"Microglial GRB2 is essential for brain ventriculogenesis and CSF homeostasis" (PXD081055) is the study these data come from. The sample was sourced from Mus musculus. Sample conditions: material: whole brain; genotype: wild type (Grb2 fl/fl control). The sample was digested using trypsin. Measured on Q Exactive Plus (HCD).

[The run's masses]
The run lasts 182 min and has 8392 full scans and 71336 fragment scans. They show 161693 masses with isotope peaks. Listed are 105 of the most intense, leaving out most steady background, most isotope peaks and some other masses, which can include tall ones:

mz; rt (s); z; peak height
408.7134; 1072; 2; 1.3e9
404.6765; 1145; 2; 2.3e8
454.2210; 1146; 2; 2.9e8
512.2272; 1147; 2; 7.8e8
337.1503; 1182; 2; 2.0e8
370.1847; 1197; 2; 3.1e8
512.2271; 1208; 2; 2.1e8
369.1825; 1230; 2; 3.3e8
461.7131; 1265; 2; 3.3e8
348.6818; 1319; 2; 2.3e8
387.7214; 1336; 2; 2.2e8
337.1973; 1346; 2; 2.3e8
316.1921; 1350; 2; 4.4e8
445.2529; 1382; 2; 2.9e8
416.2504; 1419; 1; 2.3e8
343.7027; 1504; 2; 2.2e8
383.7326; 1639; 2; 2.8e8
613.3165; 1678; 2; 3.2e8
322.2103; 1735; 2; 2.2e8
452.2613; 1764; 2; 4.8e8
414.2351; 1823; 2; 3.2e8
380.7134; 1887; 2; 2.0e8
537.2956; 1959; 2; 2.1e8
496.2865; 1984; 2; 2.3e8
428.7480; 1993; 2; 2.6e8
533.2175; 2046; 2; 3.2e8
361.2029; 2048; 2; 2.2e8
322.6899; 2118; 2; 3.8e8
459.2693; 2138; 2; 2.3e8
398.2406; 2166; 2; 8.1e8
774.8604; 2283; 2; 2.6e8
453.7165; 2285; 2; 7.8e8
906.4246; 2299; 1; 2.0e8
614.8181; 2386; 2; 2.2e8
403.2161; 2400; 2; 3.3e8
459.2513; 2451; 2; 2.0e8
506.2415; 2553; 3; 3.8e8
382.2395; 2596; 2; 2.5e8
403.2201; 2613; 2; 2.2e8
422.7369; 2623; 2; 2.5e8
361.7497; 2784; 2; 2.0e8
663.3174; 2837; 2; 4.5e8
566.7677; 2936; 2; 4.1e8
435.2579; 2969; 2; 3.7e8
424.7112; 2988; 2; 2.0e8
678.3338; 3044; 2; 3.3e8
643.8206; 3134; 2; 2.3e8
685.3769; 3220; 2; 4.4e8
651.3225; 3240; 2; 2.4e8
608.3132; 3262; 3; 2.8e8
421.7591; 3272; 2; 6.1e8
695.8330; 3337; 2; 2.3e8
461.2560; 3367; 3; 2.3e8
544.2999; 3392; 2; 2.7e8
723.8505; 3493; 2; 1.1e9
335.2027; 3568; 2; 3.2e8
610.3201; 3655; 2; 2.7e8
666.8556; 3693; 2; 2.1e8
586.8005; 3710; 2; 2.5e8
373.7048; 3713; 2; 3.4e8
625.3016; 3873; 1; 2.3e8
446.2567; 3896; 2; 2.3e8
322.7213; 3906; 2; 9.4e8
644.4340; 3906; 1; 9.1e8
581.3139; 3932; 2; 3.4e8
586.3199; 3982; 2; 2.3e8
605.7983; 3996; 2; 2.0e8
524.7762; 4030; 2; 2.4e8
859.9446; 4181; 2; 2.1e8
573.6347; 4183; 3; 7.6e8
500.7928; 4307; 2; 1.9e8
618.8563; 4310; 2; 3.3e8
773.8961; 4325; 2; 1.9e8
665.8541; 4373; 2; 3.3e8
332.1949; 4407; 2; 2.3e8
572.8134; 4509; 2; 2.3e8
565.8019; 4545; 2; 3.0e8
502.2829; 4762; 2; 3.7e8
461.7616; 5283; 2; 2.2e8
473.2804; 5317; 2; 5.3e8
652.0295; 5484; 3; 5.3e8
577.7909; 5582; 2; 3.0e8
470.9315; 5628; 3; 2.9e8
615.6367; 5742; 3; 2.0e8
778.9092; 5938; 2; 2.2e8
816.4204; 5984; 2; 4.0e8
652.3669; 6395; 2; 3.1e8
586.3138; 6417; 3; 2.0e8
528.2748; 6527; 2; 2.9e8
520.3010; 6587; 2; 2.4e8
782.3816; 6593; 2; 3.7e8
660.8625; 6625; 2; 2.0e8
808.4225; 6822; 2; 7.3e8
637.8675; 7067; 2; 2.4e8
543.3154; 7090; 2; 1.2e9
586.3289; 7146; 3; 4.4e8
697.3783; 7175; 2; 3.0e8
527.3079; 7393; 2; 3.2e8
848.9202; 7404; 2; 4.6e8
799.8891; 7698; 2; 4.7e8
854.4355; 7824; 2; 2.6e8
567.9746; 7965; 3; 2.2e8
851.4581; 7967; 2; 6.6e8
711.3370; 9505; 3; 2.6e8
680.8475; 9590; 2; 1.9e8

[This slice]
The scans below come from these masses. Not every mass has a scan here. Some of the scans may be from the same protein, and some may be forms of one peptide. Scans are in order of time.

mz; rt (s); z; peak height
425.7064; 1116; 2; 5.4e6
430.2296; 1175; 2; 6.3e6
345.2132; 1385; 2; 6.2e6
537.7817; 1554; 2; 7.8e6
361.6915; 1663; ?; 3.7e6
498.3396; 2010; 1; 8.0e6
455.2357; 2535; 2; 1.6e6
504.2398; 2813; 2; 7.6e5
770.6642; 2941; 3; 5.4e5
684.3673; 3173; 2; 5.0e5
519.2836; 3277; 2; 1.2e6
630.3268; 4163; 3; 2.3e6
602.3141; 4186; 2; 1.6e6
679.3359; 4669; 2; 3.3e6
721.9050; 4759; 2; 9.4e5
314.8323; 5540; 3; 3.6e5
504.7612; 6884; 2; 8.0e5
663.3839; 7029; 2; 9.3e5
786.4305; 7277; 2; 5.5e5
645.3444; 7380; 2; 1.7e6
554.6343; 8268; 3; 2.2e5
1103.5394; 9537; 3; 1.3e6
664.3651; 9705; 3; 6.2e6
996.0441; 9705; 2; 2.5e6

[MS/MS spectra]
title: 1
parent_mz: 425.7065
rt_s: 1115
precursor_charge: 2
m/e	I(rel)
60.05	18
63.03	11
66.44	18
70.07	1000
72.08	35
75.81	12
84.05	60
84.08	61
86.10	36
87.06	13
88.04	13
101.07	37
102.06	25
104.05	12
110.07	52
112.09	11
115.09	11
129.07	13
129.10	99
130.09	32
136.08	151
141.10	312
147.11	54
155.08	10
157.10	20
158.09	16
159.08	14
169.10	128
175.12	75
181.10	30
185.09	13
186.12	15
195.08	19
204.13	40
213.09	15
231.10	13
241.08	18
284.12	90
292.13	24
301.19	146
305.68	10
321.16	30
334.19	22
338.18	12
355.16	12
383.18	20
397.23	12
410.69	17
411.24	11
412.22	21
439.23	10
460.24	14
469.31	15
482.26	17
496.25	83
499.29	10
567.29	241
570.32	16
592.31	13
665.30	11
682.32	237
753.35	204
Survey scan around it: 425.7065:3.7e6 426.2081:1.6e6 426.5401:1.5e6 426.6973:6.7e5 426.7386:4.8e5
Candidate sequences:
1. PADAGTYR (0.90)
Marked peaks:
P immonium 70.07
D immonium 88.04
AG-CO internal 101.07
R-NH3 immonium 112.09
AG internal 129.07
Y immonium 136.08
a2 141.10
y1-NH3 158.09
GT internal 159.08
b2 169.10
y1 175.12
b3 284.12
y2-NH3 321.16
y2 338.18
b4 355.16
y3 439.23
y4 496.25
y5 567.29
y6 682.32
y7 753.35

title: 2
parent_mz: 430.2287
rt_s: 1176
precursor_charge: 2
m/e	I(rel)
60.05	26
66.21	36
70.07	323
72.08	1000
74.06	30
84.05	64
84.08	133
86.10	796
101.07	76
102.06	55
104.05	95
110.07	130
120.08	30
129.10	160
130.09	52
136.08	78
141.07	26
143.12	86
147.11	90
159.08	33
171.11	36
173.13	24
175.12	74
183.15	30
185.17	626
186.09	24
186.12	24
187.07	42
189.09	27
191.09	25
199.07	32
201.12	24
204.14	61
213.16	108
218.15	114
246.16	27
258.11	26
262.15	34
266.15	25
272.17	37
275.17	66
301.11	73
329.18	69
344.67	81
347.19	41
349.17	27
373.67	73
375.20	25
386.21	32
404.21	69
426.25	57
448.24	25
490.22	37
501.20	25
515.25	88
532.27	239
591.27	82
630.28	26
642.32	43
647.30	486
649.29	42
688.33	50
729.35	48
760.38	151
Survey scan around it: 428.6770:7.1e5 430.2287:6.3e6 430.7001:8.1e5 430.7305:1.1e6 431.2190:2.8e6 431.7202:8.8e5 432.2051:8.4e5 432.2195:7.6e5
Candidate sequences:
1. VLDGQEAK (0.98)
Source protein: Methylglutaconyl-CoA hydratase, mitochondrial (Auh, Q9JLZ3)
Marked peaks:
V immonium 72.08
E-H2O immonium 84.05
K-NH3 immonium 84.08
L/I immonium 86.10
Q immonium 101.07
E immonium 102.06
y1-H2O 129.10
y1-NH3 130.09
y1 147.11
a2 185.17
GQ internal 186.09
y2-NH3 201.12
b2 213.16
y2 218.15
QE internal 258.11
DGQ internal 301.11
y3-H2O 329.18
y3 347.19
y5-NH3 515.25
y5 532.27
y6-NH3 630.28
y6 647.30
y7 760.38

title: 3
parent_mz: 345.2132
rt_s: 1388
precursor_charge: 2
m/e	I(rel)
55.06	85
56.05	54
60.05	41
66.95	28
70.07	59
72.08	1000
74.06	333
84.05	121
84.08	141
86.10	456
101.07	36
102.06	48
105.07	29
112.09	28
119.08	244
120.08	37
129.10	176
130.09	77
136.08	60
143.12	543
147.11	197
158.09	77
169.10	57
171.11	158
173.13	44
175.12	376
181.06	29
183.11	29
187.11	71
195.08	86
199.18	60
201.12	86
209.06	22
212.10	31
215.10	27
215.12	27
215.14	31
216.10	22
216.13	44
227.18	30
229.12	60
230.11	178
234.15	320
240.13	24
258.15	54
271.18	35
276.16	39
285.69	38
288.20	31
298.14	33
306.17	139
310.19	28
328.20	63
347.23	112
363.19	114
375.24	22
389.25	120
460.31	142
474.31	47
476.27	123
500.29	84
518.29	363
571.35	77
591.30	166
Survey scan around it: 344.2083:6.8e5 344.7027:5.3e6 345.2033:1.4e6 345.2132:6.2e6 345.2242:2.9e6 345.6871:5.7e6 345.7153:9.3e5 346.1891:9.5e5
Candidate sequences:
1. GATLLSK (0.95)
Source protein: Family with sequence similarity 47, member E (Fam47e, D3YWC7)
Marked peaks:
S immonium 60.05
T immonium 74.06
K-NH3 immonium 84.08
L/I immonium 86.10
a2 101.07
y1-H2O 129.10
y1-NH3 130.09
y1 147.11
b3-H2O 212.10
y2-H2O 216.13
b3 230.11
y2 234.15
y3 347.23
y4 460.31

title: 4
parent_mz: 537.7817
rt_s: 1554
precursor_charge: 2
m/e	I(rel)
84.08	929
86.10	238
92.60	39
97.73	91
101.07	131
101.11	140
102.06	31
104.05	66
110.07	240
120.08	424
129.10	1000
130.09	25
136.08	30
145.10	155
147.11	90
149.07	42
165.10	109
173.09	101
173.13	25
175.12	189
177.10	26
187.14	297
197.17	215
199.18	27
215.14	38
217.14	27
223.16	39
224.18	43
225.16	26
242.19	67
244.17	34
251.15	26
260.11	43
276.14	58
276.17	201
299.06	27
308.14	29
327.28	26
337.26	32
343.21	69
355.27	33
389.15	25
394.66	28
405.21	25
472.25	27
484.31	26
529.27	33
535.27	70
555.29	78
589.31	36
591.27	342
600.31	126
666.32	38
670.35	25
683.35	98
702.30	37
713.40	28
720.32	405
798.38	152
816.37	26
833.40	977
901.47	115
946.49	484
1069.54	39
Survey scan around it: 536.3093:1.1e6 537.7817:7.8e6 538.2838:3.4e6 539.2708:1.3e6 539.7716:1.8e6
Candidate sequences:
1. TASTIQEPAR selected as M+1 (0.60)
2. none of these (0.40)
Source protein: Uncharacterized protein C6orf47 homolog (D17h6s53e, Q9Z1R4), if the peptide is right
Marked peaks:
L/I immonium 86.10
Q immonium 101.07
E immonium 102.06
a2 145.10
b2 173.09
y1 175.12
y3 343.21
y4 472.25
y5 600.31
y6 713.40
y8 901.47

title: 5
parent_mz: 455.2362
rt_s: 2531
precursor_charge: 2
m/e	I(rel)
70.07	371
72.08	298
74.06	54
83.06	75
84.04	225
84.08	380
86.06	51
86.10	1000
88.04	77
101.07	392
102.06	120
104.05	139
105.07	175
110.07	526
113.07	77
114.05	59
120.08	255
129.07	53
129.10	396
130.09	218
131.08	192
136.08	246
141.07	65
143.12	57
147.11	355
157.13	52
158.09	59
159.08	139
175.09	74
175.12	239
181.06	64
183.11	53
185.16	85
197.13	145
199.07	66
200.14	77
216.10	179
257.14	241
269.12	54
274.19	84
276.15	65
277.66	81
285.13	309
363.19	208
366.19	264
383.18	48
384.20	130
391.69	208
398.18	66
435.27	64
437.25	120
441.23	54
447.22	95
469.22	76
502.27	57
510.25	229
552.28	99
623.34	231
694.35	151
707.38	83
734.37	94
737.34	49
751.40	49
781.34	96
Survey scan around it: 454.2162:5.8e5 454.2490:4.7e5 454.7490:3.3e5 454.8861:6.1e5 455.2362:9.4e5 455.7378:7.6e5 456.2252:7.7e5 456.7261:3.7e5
Candidate sequences:
1. ASQLFSEK (0.99)
Source protein: Endophilin-A3 (Sh3gl3, Q62421)
Marked peaks:
E-H2O immonium 84.04
K-NH3 immonium 84.08
L/I immonium 86.10
Q immonium 101.07
E immonium 102.06
F immonium 120.08
y1-H2O 129.10
y1-NH3 130.09
a2 131.08
b2-H2O 141.07
y1 147.11
b2 159.08
b3-H2O 269.12
y2 276.15
y3 363.19
y4 510.25
y5 623.34
y6-NH3 734.37
y6 751.40

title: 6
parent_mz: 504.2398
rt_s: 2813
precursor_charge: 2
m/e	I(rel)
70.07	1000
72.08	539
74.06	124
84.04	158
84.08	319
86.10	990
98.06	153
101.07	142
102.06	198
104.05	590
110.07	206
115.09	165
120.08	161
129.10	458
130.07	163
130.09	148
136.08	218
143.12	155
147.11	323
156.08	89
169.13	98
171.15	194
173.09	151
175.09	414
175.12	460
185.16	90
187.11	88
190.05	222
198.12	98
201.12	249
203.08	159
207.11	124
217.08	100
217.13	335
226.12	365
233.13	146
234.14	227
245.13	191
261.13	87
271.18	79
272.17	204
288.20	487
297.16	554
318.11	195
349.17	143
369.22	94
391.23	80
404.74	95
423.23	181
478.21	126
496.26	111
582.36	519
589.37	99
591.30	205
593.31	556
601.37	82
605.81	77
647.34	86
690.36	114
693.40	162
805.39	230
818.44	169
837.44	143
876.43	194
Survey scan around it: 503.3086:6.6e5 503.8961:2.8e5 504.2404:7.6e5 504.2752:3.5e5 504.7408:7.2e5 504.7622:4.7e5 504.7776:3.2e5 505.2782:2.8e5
Candidate sequences:
1. MADVLEDSK (0.99)
Source protein: V-type proton ATPase subunit C 1 (Atp6v1c1, Q9Z1G3)
Marked peaks:
V immonium 72.08
E-H2O immonium 84.04
K-NH3 immonium 84.08
L/I immonium 86.10
E immonium 102.06
M immonium 104.05
y1-H2O 129.10
y1-NH3 130.09
y1 147.11
a2 175.09
b2 203.08
y2 234.14
b3 318.11
y3 349.17
y4 478.21
y5 591.30
y6 690.36
y7 805.39
y8 876.43

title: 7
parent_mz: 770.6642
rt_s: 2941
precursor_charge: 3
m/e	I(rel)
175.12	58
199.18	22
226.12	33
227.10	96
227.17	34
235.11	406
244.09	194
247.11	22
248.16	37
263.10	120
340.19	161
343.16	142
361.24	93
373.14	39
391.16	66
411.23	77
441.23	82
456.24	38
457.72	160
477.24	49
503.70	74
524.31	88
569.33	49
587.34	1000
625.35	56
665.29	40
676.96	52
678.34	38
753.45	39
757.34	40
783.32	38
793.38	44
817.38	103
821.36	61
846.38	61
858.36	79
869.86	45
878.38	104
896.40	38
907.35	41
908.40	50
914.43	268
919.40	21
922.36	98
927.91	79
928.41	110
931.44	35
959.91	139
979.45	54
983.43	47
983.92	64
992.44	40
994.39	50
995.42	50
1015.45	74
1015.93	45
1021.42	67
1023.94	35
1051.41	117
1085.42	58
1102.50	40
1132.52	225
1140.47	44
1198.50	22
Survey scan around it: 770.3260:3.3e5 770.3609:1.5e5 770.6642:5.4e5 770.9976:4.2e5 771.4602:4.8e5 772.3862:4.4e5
Candidate sequences:
1. DFQYNEEEM(+15.99)KADKEEMTR selected as M+1 (0.99)
Source protein: V-type proton ATPase subunit C 1 (Atp6v1c1, Q9Z1G3)
Marked peaks:
y1 175.12
a2 235.11
b2 263.10
b3-H2O 373.14
b3 391.16
y5 665.29
y6 793.38
y13 2+ 821.36
y14-CH4SO 2+ 846.38
y14-NH3 2+ 869.86
y14 2+ 878.38
y7 908.40
y15-CH4SO 2+ 927.91
y15-CH4SO 2+ M+1 928.41
y15 2+ 959.91
y8 979.45
y16 2+ 1023.94

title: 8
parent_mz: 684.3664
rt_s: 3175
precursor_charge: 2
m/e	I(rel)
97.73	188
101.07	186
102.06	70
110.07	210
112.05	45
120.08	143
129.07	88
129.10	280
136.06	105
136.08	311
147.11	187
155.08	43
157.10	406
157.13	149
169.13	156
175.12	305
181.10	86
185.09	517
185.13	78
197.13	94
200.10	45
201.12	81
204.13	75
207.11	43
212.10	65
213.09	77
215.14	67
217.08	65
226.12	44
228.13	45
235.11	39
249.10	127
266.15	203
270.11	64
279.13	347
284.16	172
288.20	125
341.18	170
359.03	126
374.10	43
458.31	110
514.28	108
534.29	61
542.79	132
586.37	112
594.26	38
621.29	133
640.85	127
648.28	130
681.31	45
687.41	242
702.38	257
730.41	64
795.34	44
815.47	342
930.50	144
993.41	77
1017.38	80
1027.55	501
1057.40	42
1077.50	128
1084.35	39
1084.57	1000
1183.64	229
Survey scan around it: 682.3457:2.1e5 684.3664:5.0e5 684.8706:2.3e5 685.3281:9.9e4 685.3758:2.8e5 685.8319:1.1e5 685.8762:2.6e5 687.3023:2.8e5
Candidate sequences:
1. SPVGPDQTQAVIR (0.99)
Source protein: PI-PLC X domain-containing protein 2 (Plcxd2, B2RXA1)
Marked peaks:
Q immonium 101.07
GP internal 155.08
a2 157.10
PV-CO internal 169.13
y1 175.12
b2 185.09
PV internal 197.13
QA internal 200.10
PD internal 213.09
b3-H2O 266.15
GPD internal 270.11
b3 284.16
y2 288.20
b4 341.18
y4 458.31
y9 2+ 514.28
y10 2+ 542.79
y5 586.37
y12 2+ 640.85
b7 681.31
y6 687.41
y7 815.47
y8 930.50
y9 1027.55
y10 1084.57
y11 1183.64

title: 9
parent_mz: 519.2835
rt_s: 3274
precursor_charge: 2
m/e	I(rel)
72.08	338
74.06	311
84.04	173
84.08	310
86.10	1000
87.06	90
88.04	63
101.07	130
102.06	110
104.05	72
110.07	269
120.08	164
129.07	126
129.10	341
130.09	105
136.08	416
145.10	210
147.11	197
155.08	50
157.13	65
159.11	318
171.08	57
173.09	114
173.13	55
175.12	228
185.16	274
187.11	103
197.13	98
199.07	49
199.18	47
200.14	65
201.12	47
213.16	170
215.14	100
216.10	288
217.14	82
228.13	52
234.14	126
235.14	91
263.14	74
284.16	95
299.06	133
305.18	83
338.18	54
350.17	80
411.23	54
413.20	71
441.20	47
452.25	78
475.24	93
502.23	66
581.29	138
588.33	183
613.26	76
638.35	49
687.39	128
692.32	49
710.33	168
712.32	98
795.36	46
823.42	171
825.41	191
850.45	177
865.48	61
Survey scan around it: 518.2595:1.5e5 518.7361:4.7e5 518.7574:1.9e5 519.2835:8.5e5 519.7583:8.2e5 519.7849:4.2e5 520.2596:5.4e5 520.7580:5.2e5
Candidate sequences:
1. SVYVLHYR selected as M+1 (0.90)
Source protein: Uracil nucleotide/cysteinyl leukotriene receptor (Gpr17, Q6NS65)
Marked peaks:
V immonium 72.08
L/I immonium 86.10
H immonium 110.07
Y immonium 136.08
a2 159.11
y1 175.12
b2 187.11
y2 338.18
b3 350.17
y3 475.24
y4 588.33
y5 687.39
y6 850.45

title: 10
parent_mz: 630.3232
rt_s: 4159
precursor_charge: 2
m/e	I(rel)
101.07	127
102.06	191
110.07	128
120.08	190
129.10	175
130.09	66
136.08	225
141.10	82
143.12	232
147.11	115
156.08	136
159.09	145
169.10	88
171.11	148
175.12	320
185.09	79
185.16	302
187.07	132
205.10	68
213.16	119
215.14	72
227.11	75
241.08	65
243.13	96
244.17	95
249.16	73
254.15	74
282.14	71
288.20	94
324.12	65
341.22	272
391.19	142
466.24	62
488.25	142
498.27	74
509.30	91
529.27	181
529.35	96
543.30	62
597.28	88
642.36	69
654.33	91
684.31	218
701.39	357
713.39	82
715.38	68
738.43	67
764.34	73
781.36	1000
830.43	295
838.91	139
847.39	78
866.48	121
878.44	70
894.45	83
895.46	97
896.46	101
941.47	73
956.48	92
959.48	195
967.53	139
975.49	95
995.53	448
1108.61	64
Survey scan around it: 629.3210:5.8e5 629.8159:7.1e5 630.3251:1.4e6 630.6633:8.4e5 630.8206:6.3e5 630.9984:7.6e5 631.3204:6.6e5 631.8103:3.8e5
Candidate sequences:
1. FGVDQALPQER (0.90)
Source protein: Dip2c protein (Dip2c, B7ZMZ7)
Marked peaks:
Q immonium 101.07
E immonium 102.06
F immonium 120.08
y1 175.12
b2 205.10
y4 529.27
y5 642.36
y6 713.39
b9 956.48
Likely co-fragmented peptide: VLSRPNAQELPSMYQR/3 at m/z 630.33, with b2 213.16, y3 466.24, y4 597.28, y5 684.31, y6 781.36, b8 866.48, y7 894.45, b9 995.53, b10 1108.61

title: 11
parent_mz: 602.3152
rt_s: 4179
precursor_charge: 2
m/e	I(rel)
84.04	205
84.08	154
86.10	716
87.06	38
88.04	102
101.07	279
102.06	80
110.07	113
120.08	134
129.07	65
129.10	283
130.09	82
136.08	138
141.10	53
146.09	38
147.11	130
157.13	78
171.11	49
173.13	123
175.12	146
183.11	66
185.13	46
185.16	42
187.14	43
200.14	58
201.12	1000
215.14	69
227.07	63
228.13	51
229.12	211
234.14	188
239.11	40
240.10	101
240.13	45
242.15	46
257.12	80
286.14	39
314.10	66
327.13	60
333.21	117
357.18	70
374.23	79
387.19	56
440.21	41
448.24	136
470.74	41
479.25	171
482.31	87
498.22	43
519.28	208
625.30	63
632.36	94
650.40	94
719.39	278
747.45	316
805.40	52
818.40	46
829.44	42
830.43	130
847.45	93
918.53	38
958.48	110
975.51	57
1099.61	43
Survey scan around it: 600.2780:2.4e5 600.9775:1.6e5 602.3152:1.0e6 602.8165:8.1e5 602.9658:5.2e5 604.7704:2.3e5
Candidate sequences:
1. DIQQSLADVSK (0.99)
Source protein: Exocyst complex component 3 (Exoc3, Q6KAR6)
Marked peaks:
Q-NH3 immonium 84.04
K-NH3 immonium 84.08
L/I immonium 86.10
a1 88.04
Q immonium 101.07
y1-H2O 129.10
y1-NH3 130.09
y1 147.11
LA-CO internal 157.13
LA internal 185.13
a2 201.12
b2 229.12
y2 234.14
IQ internal 242.15
QQ internal 257.12
ADV internal 286.14
y3 333.21
b3 357.18
SLAD internal 387.19
y4 448.24
y9-H2O 2+ 479.25
y5 519.28
y6 632.36
y7 719.39
y8-H2O 829.44
y8-NH3 830.43
y8 847.45
y9-NH3 958.48
y9 975.51

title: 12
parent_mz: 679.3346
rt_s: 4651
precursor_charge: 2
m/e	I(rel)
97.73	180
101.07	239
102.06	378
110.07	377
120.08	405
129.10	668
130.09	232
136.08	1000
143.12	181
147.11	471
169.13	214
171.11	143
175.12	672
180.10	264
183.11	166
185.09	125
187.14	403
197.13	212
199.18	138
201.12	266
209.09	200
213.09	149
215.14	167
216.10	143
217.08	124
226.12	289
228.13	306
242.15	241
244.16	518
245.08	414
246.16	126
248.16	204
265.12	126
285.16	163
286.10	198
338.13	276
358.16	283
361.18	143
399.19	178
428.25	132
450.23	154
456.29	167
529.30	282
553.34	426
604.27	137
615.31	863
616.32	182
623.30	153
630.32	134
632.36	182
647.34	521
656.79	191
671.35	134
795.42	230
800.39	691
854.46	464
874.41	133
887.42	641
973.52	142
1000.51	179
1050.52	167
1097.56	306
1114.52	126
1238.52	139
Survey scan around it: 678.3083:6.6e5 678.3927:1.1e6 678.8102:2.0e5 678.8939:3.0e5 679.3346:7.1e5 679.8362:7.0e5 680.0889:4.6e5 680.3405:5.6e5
Candidate sequences:
1. EDLLSPVQDADR (0.99)
Source protein: SLIT and NTRK-like protein 5 (Slitrk5, Q810B7)
Marked peaks:
Q immonium 101.07
a1 102.06
y1 175.12
a2 217.08
b2 245.08
b3 358.16
y3 361.18
y5 604.27
y7 800.39
y8 887.42
y9 1000.51
b10-H2O 1050.52

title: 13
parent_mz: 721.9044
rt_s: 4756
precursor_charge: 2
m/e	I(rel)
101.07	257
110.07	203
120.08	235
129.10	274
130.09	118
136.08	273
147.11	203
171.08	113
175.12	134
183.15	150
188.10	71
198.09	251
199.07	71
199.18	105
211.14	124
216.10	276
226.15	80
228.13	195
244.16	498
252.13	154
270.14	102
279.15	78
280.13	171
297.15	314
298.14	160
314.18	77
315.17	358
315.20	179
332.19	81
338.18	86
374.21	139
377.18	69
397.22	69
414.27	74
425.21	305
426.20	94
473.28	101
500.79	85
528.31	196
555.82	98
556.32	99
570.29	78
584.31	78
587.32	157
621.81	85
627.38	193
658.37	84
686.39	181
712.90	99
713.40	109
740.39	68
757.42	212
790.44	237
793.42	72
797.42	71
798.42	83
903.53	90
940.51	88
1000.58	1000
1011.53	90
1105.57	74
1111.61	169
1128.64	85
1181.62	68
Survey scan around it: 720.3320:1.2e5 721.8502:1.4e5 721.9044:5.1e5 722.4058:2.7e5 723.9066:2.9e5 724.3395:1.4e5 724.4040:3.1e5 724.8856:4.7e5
Candidate sequences:
1. QSVQPLYVNVAPK (0.99)
Source protein: Vascular cell adhesion protein 1 (Vcam1, P29533)
Marked peaks:
a1 101.07
y1-H2O 129.10
y1-NH3 130.09
Y immonium 136.08
y1 147.11
PL-CO internal 183.15
a2 188.10
b2-H2O 198.09
b2-NH3 199.07
PL internal 211.14
b2 216.10
y2-H2O 226.15
VQ internal 228.13
y2 244.16
b3-H2O 297.15
b3-NH3 298.14
b3 315.17
y3 315.20
PLY internal 374.21
YVN internal 377.18
y4 414.27
b4-H2O 425.21
b4-NH3 426.20
PLYV internal 473.28
y9 2+ 500.79
y5 528.31
PLYVN internal 587.32
y6 627.38
PLYVNV internal 686.39
prec-H2O 2+ 712.90
prec-H2O 2+ M+1 713.40
y7 790.44
b7-H2O 798.42
y8 903.53
y9 1000.58
b9-H2O 1011.53
y10-NH3 1111.61
y10 1128.64
b11-H2O 1181.62

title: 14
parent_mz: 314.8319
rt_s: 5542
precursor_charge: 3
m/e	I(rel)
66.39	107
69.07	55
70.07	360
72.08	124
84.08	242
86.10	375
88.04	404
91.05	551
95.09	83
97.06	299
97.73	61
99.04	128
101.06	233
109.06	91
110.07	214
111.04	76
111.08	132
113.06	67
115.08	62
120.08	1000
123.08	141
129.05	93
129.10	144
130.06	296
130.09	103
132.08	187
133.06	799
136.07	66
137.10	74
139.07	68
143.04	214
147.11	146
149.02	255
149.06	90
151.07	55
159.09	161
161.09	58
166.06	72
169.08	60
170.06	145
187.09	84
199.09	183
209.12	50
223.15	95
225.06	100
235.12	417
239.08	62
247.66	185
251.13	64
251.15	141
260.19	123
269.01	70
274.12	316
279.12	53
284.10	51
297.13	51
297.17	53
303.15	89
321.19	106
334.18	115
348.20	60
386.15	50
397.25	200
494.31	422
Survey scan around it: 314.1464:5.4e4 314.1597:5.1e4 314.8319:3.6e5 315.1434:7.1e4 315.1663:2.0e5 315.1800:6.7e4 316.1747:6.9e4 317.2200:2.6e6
Candidate sequences:
1. DWFPHIK (0.99)
Source protein: Dip2c protein (Dip2c, B7ZMZ7)
Marked peaks:
P immonium 70.07
K-NH3 immonium 84.08
L/I immonium 86.10
a1 88.04
H immonium 110.07
F immonium 120.08
y1-H2O 129.10
y1-NH3 130.09
y1 147.11
W immonium 159.09
y4 2+ 247.66
y2 260.19
a2 274.12
b2-H2O 284.10
y5 2+ 321.19
PHI internal 348.20
y3 397.25
y4 494.31

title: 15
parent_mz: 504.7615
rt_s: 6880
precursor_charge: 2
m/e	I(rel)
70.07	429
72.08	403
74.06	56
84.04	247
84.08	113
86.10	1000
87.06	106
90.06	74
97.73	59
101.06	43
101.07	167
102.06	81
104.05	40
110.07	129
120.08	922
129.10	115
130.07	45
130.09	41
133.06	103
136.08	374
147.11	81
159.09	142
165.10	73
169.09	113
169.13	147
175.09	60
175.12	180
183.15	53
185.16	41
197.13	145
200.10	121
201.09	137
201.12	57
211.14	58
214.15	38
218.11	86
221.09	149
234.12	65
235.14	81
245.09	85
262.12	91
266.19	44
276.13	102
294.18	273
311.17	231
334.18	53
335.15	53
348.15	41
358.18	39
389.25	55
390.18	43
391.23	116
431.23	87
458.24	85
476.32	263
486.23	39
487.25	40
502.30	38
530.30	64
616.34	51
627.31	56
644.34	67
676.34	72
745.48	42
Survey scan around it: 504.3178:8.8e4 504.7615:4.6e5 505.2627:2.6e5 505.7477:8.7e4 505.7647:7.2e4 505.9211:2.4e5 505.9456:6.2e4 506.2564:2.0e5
Candidate sequences:
1. YGLPVNFQA (0.90)
Source protein: V-type proton ATPase subunit C 1 (Atp6v1c1, Q9Z1G3) (or a close relative)
Marked peaks:
P immonium 70.07
V immonium 72.08
Q-NH3 immonium 84.04
L/I immonium 86.10
N immonium 87.06
y1 90.06
Q immonium 101.07
F immonium 120.08
Y immonium 136.08
PV-CO internal 169.13
LP-CO internal 183.15
PV internal 197.13
y2-H2O 200.10
y2-NH3 201.09
LP internal 211.14
y2 218.11
b2 221.09
NF-CO internal 234.12
NF internal 262.12
FQ internal 276.13
PVN internal 311.17
b3 334.18
y3-NH3 348.15
NFQ internal 390.18
b4 431.23
PVNF internal 458.24
a5 502.30
b5 530.30
a6 616.34
b6-NH3 627.31
b6 644.34

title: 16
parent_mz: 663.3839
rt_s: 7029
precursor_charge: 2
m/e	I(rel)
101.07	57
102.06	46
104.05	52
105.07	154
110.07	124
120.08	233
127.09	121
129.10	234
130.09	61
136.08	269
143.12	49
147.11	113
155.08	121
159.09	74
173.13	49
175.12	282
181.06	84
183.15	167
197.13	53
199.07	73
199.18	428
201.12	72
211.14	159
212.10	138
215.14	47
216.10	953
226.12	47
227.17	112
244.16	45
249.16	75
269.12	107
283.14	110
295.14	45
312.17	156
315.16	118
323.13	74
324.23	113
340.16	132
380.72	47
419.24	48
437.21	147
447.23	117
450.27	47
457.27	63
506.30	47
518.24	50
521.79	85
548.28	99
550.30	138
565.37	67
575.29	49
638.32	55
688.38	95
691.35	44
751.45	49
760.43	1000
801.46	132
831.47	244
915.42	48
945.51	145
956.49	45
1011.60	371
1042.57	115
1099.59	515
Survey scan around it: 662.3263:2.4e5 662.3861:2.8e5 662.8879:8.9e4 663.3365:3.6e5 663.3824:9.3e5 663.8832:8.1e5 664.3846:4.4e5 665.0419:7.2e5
Candidate sequences:
1. SQVPIILQWNK (0.99)
Source protein: Leucine-rich repeat LGI family member 2 (Lgi2, Q8K4Z0)
Marked peaks:
Q immonium 101.07
y1-H2O 129.10
y1-NH3 130.09
y1 147.11
W immonium 159.09
b2-NH3 199.07
b2 216.10
b3 315.16
PII internal 324.23
y3 447.23
y8 2+ 506.30
PIILQ internal 565.37
y4 575.29
y5 688.38
PIILQW internal 751.45
y6 801.46
y8 1011.60

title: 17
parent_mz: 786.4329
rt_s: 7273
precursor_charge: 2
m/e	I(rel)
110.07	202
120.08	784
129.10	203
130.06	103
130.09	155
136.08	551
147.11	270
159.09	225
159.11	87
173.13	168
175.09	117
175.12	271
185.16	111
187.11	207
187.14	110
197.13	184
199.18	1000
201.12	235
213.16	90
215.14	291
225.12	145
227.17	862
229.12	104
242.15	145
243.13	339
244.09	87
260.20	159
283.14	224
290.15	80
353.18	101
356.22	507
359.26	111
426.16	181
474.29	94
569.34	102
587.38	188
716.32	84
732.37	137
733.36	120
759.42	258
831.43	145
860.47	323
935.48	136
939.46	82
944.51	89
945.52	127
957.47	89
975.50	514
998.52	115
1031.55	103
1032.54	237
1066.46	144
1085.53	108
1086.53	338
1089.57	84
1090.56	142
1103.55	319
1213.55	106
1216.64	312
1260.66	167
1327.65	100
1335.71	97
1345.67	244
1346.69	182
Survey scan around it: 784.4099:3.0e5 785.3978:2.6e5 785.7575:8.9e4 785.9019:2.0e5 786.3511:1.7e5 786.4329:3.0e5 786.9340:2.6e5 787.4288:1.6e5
Candidate sequences:
1. ILELQDTGDLDVLK (0.99)
Source protein: Glutamate receptor ionotropic, delta-1 (Grid1, Q61627)
Marked peaks:
y1-H2O 129.10
y1-NH3 130.09
y1 147.11
VL-CO internal 185.16
a2 199.18
DL-CO internal 201.12
VL internal 213.16
LE-CO internal 215.14
LE-H2O internal 225.12
b2 227.17
DL internal 229.12
LQ internal 242.15
LE internal 243.13
QD internal 244.09
y2 260.20
b3 356.22
y3 359.26
y4 474.29
y5 587.38
y7 759.42
y8 860.47
y9 975.50
y10-NH3 1086.53
y10 1103.55
y11 1216.64
y12 1345.67

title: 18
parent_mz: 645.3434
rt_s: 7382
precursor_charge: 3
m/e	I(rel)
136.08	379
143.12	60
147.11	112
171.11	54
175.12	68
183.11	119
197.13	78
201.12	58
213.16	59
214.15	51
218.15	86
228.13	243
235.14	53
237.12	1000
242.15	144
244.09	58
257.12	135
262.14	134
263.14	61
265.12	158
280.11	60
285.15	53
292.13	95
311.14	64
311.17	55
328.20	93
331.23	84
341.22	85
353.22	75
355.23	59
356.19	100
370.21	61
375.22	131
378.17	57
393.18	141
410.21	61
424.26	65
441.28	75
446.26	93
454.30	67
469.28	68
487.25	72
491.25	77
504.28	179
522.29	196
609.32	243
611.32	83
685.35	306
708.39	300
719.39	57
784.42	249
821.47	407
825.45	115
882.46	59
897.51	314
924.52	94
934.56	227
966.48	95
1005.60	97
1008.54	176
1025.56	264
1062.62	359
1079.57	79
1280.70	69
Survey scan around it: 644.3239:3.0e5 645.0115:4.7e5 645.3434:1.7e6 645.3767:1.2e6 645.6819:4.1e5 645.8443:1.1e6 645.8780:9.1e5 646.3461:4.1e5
Candidate sequences: none found
Several fragments fit a peptide of similar m/z: GAVGALLVYDIAK/2 at m/z 645.38, with y1 147.11, y2 218.15, b3 228.13, b4 285.15, y3 331.23, b5 356.19, y4 446.26, b6 469.28, y5 609.32, y6 708.39, y7 821.47, y8 934.56, y9 1005.60, y10 1062.62

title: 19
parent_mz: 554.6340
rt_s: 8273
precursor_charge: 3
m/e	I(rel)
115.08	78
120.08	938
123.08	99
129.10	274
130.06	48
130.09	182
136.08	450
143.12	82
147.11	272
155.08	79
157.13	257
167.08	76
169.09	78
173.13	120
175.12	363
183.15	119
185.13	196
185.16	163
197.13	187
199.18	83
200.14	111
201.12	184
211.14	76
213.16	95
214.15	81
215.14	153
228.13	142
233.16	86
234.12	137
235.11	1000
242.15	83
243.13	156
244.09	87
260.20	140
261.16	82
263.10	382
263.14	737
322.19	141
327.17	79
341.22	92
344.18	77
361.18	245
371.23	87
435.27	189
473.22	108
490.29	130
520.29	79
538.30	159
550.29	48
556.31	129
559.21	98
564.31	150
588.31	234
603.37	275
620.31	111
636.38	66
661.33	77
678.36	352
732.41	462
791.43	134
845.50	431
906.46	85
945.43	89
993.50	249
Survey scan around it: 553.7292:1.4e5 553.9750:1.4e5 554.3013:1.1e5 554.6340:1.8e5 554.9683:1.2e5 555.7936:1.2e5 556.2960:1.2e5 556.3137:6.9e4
Candidate sequences:
1. QIVQSISDLNEIFR (0.99)
Source protein: Syntaxin-16 (Stx16, Q8BVI5)
Marked peaks:
F immonium 120.08
y1 175.12
a2 214.15
b2 242.15
y2 322.19
b3 341.22
y3 435.27
b5-H2O 538.30
b5 556.31
y4 564.31
y10-H2O 2+ 588.31
y11 2+ 661.33
y5 678.36
y6 791.43
y7 906.46
y8 993.50

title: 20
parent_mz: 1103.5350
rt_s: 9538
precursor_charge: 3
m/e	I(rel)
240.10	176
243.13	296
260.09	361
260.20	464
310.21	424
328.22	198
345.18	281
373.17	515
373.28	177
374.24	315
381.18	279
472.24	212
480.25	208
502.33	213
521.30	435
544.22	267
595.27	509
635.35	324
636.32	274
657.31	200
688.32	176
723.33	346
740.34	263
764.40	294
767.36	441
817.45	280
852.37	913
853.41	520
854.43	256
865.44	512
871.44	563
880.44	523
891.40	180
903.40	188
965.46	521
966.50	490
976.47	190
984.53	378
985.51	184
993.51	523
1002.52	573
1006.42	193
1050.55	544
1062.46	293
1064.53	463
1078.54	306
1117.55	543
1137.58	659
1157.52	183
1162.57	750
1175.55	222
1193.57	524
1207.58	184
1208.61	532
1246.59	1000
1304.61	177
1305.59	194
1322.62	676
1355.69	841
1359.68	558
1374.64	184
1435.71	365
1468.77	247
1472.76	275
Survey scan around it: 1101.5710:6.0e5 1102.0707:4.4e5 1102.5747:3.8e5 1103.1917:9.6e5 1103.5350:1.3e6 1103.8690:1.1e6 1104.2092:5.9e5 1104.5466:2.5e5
Candidate sequences: none found

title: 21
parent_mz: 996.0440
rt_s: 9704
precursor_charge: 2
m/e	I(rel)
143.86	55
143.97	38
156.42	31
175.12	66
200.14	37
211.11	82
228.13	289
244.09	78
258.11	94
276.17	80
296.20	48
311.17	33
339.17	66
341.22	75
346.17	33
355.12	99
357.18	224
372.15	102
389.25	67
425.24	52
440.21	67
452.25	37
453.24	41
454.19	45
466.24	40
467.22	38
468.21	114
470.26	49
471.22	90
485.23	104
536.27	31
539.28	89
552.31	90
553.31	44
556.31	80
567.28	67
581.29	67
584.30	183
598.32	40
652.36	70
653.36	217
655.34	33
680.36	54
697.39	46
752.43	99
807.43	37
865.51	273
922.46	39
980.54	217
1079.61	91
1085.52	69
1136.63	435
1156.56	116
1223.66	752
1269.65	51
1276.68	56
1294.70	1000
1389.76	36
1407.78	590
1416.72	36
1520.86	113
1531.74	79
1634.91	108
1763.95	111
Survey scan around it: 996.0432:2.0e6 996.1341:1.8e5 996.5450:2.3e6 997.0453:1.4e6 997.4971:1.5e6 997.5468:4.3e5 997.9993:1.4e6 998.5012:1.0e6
Candidate sequences:
1. VQENLLASGVDLVTYITR (0.99)
Source protein: V-type proton ATPase subunit C 1 (Atp6v1c1, Q9Z1G3)
Marked peaks:
y1 175.12
a2 200.14
b2-NH3 211.11
b2 228.13
EN internal 244.09
QE internal 258.11
y2 276.17
b3-H2O 339.17
NLL internal 341.22
b3 357.18
QEN internal 372.15
y3 389.25
b4-NH3 454.19
ENLL internal 470.26
b4 471.22
QENL internal 485.23
y4 552.31
a5 556.31
b5-NH3 567.28
b5 584.30
y5 653.36
b6-NH3 680.36
b6 697.39
y6 752.43
y7 865.51
y8 980.54
y9 1079.61
y10 1136.63
y11 1223.66
y12-H2O 1276.68
y12 1294.70
y13-H2O 1389.76
y13 1407.78
y14 1520.86
y15 1634.91
y16 1763.95

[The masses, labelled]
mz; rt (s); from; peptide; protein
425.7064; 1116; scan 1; PADAGTYR; -
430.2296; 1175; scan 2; VLDGQEAK; Auh
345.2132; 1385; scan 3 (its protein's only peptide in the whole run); GATLLSK; Fam47e (rests on one peptide)
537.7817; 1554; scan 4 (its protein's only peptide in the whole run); TASTIQEPAR selected as M+1 (uncertain); D17h6s53e, if the peptide is right (rests on one peptide)
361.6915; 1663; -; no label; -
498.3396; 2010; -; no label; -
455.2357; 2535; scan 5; ASQLFSEK; Sh3gl3
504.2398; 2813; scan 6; MADVLEDSK; Atp6v1c1
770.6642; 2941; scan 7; DFQYNEEEM(+15.99)KADKEEMTR selected as M+1; Atp6v1c1
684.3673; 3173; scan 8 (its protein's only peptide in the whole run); SPVGPDQTQAVIR; Plcxd2 (rests on one peptide)
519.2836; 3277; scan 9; SVYVLHYR selected as M+1; Gpr17
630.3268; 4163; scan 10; FGVDQALPQER; Dip2c
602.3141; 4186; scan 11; DIQQSLADVSK; Exoc3
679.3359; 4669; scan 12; EDLLSPVQDADR; Slitrk5
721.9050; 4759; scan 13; QSVQPLYVNVAPK; Vcam1
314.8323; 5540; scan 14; DWFPHIK; Dip2c
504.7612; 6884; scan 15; YGLPVNFQA; Atp6v1c1 (or a close relative)
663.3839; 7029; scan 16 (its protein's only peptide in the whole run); SQVPIILQWNK; Lgi2 (rests on one peptide)
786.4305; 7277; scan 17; ILELQDTGDLDVLK; Grid1
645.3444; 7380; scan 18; no label; -
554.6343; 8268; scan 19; QIVQSISDLNEIFR; Stx16
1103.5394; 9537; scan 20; no label; -
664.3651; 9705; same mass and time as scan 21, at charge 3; VQENLLASGVDLVTYITR; Atp6v1c1
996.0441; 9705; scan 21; VQENLLASGVDLVTYITR; Atp6v1c1

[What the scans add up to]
- Scans 6, 7, 15 and 21: 4 peptides of V-type proton ATPase subunit C 1 (Atp6v1c1, Q9Z1G3). These scans cover residues 76-84, 87-104, 250-267 and 310-318 of its 382 residues. 1 of the peptides could also come from a close relative.
- Scans 10 and 14: 2 peptides of Dip2c protein (Dip2c, B7ZMZ7). These scans cover residues 108-118 and 538-544 of its 1527 residues.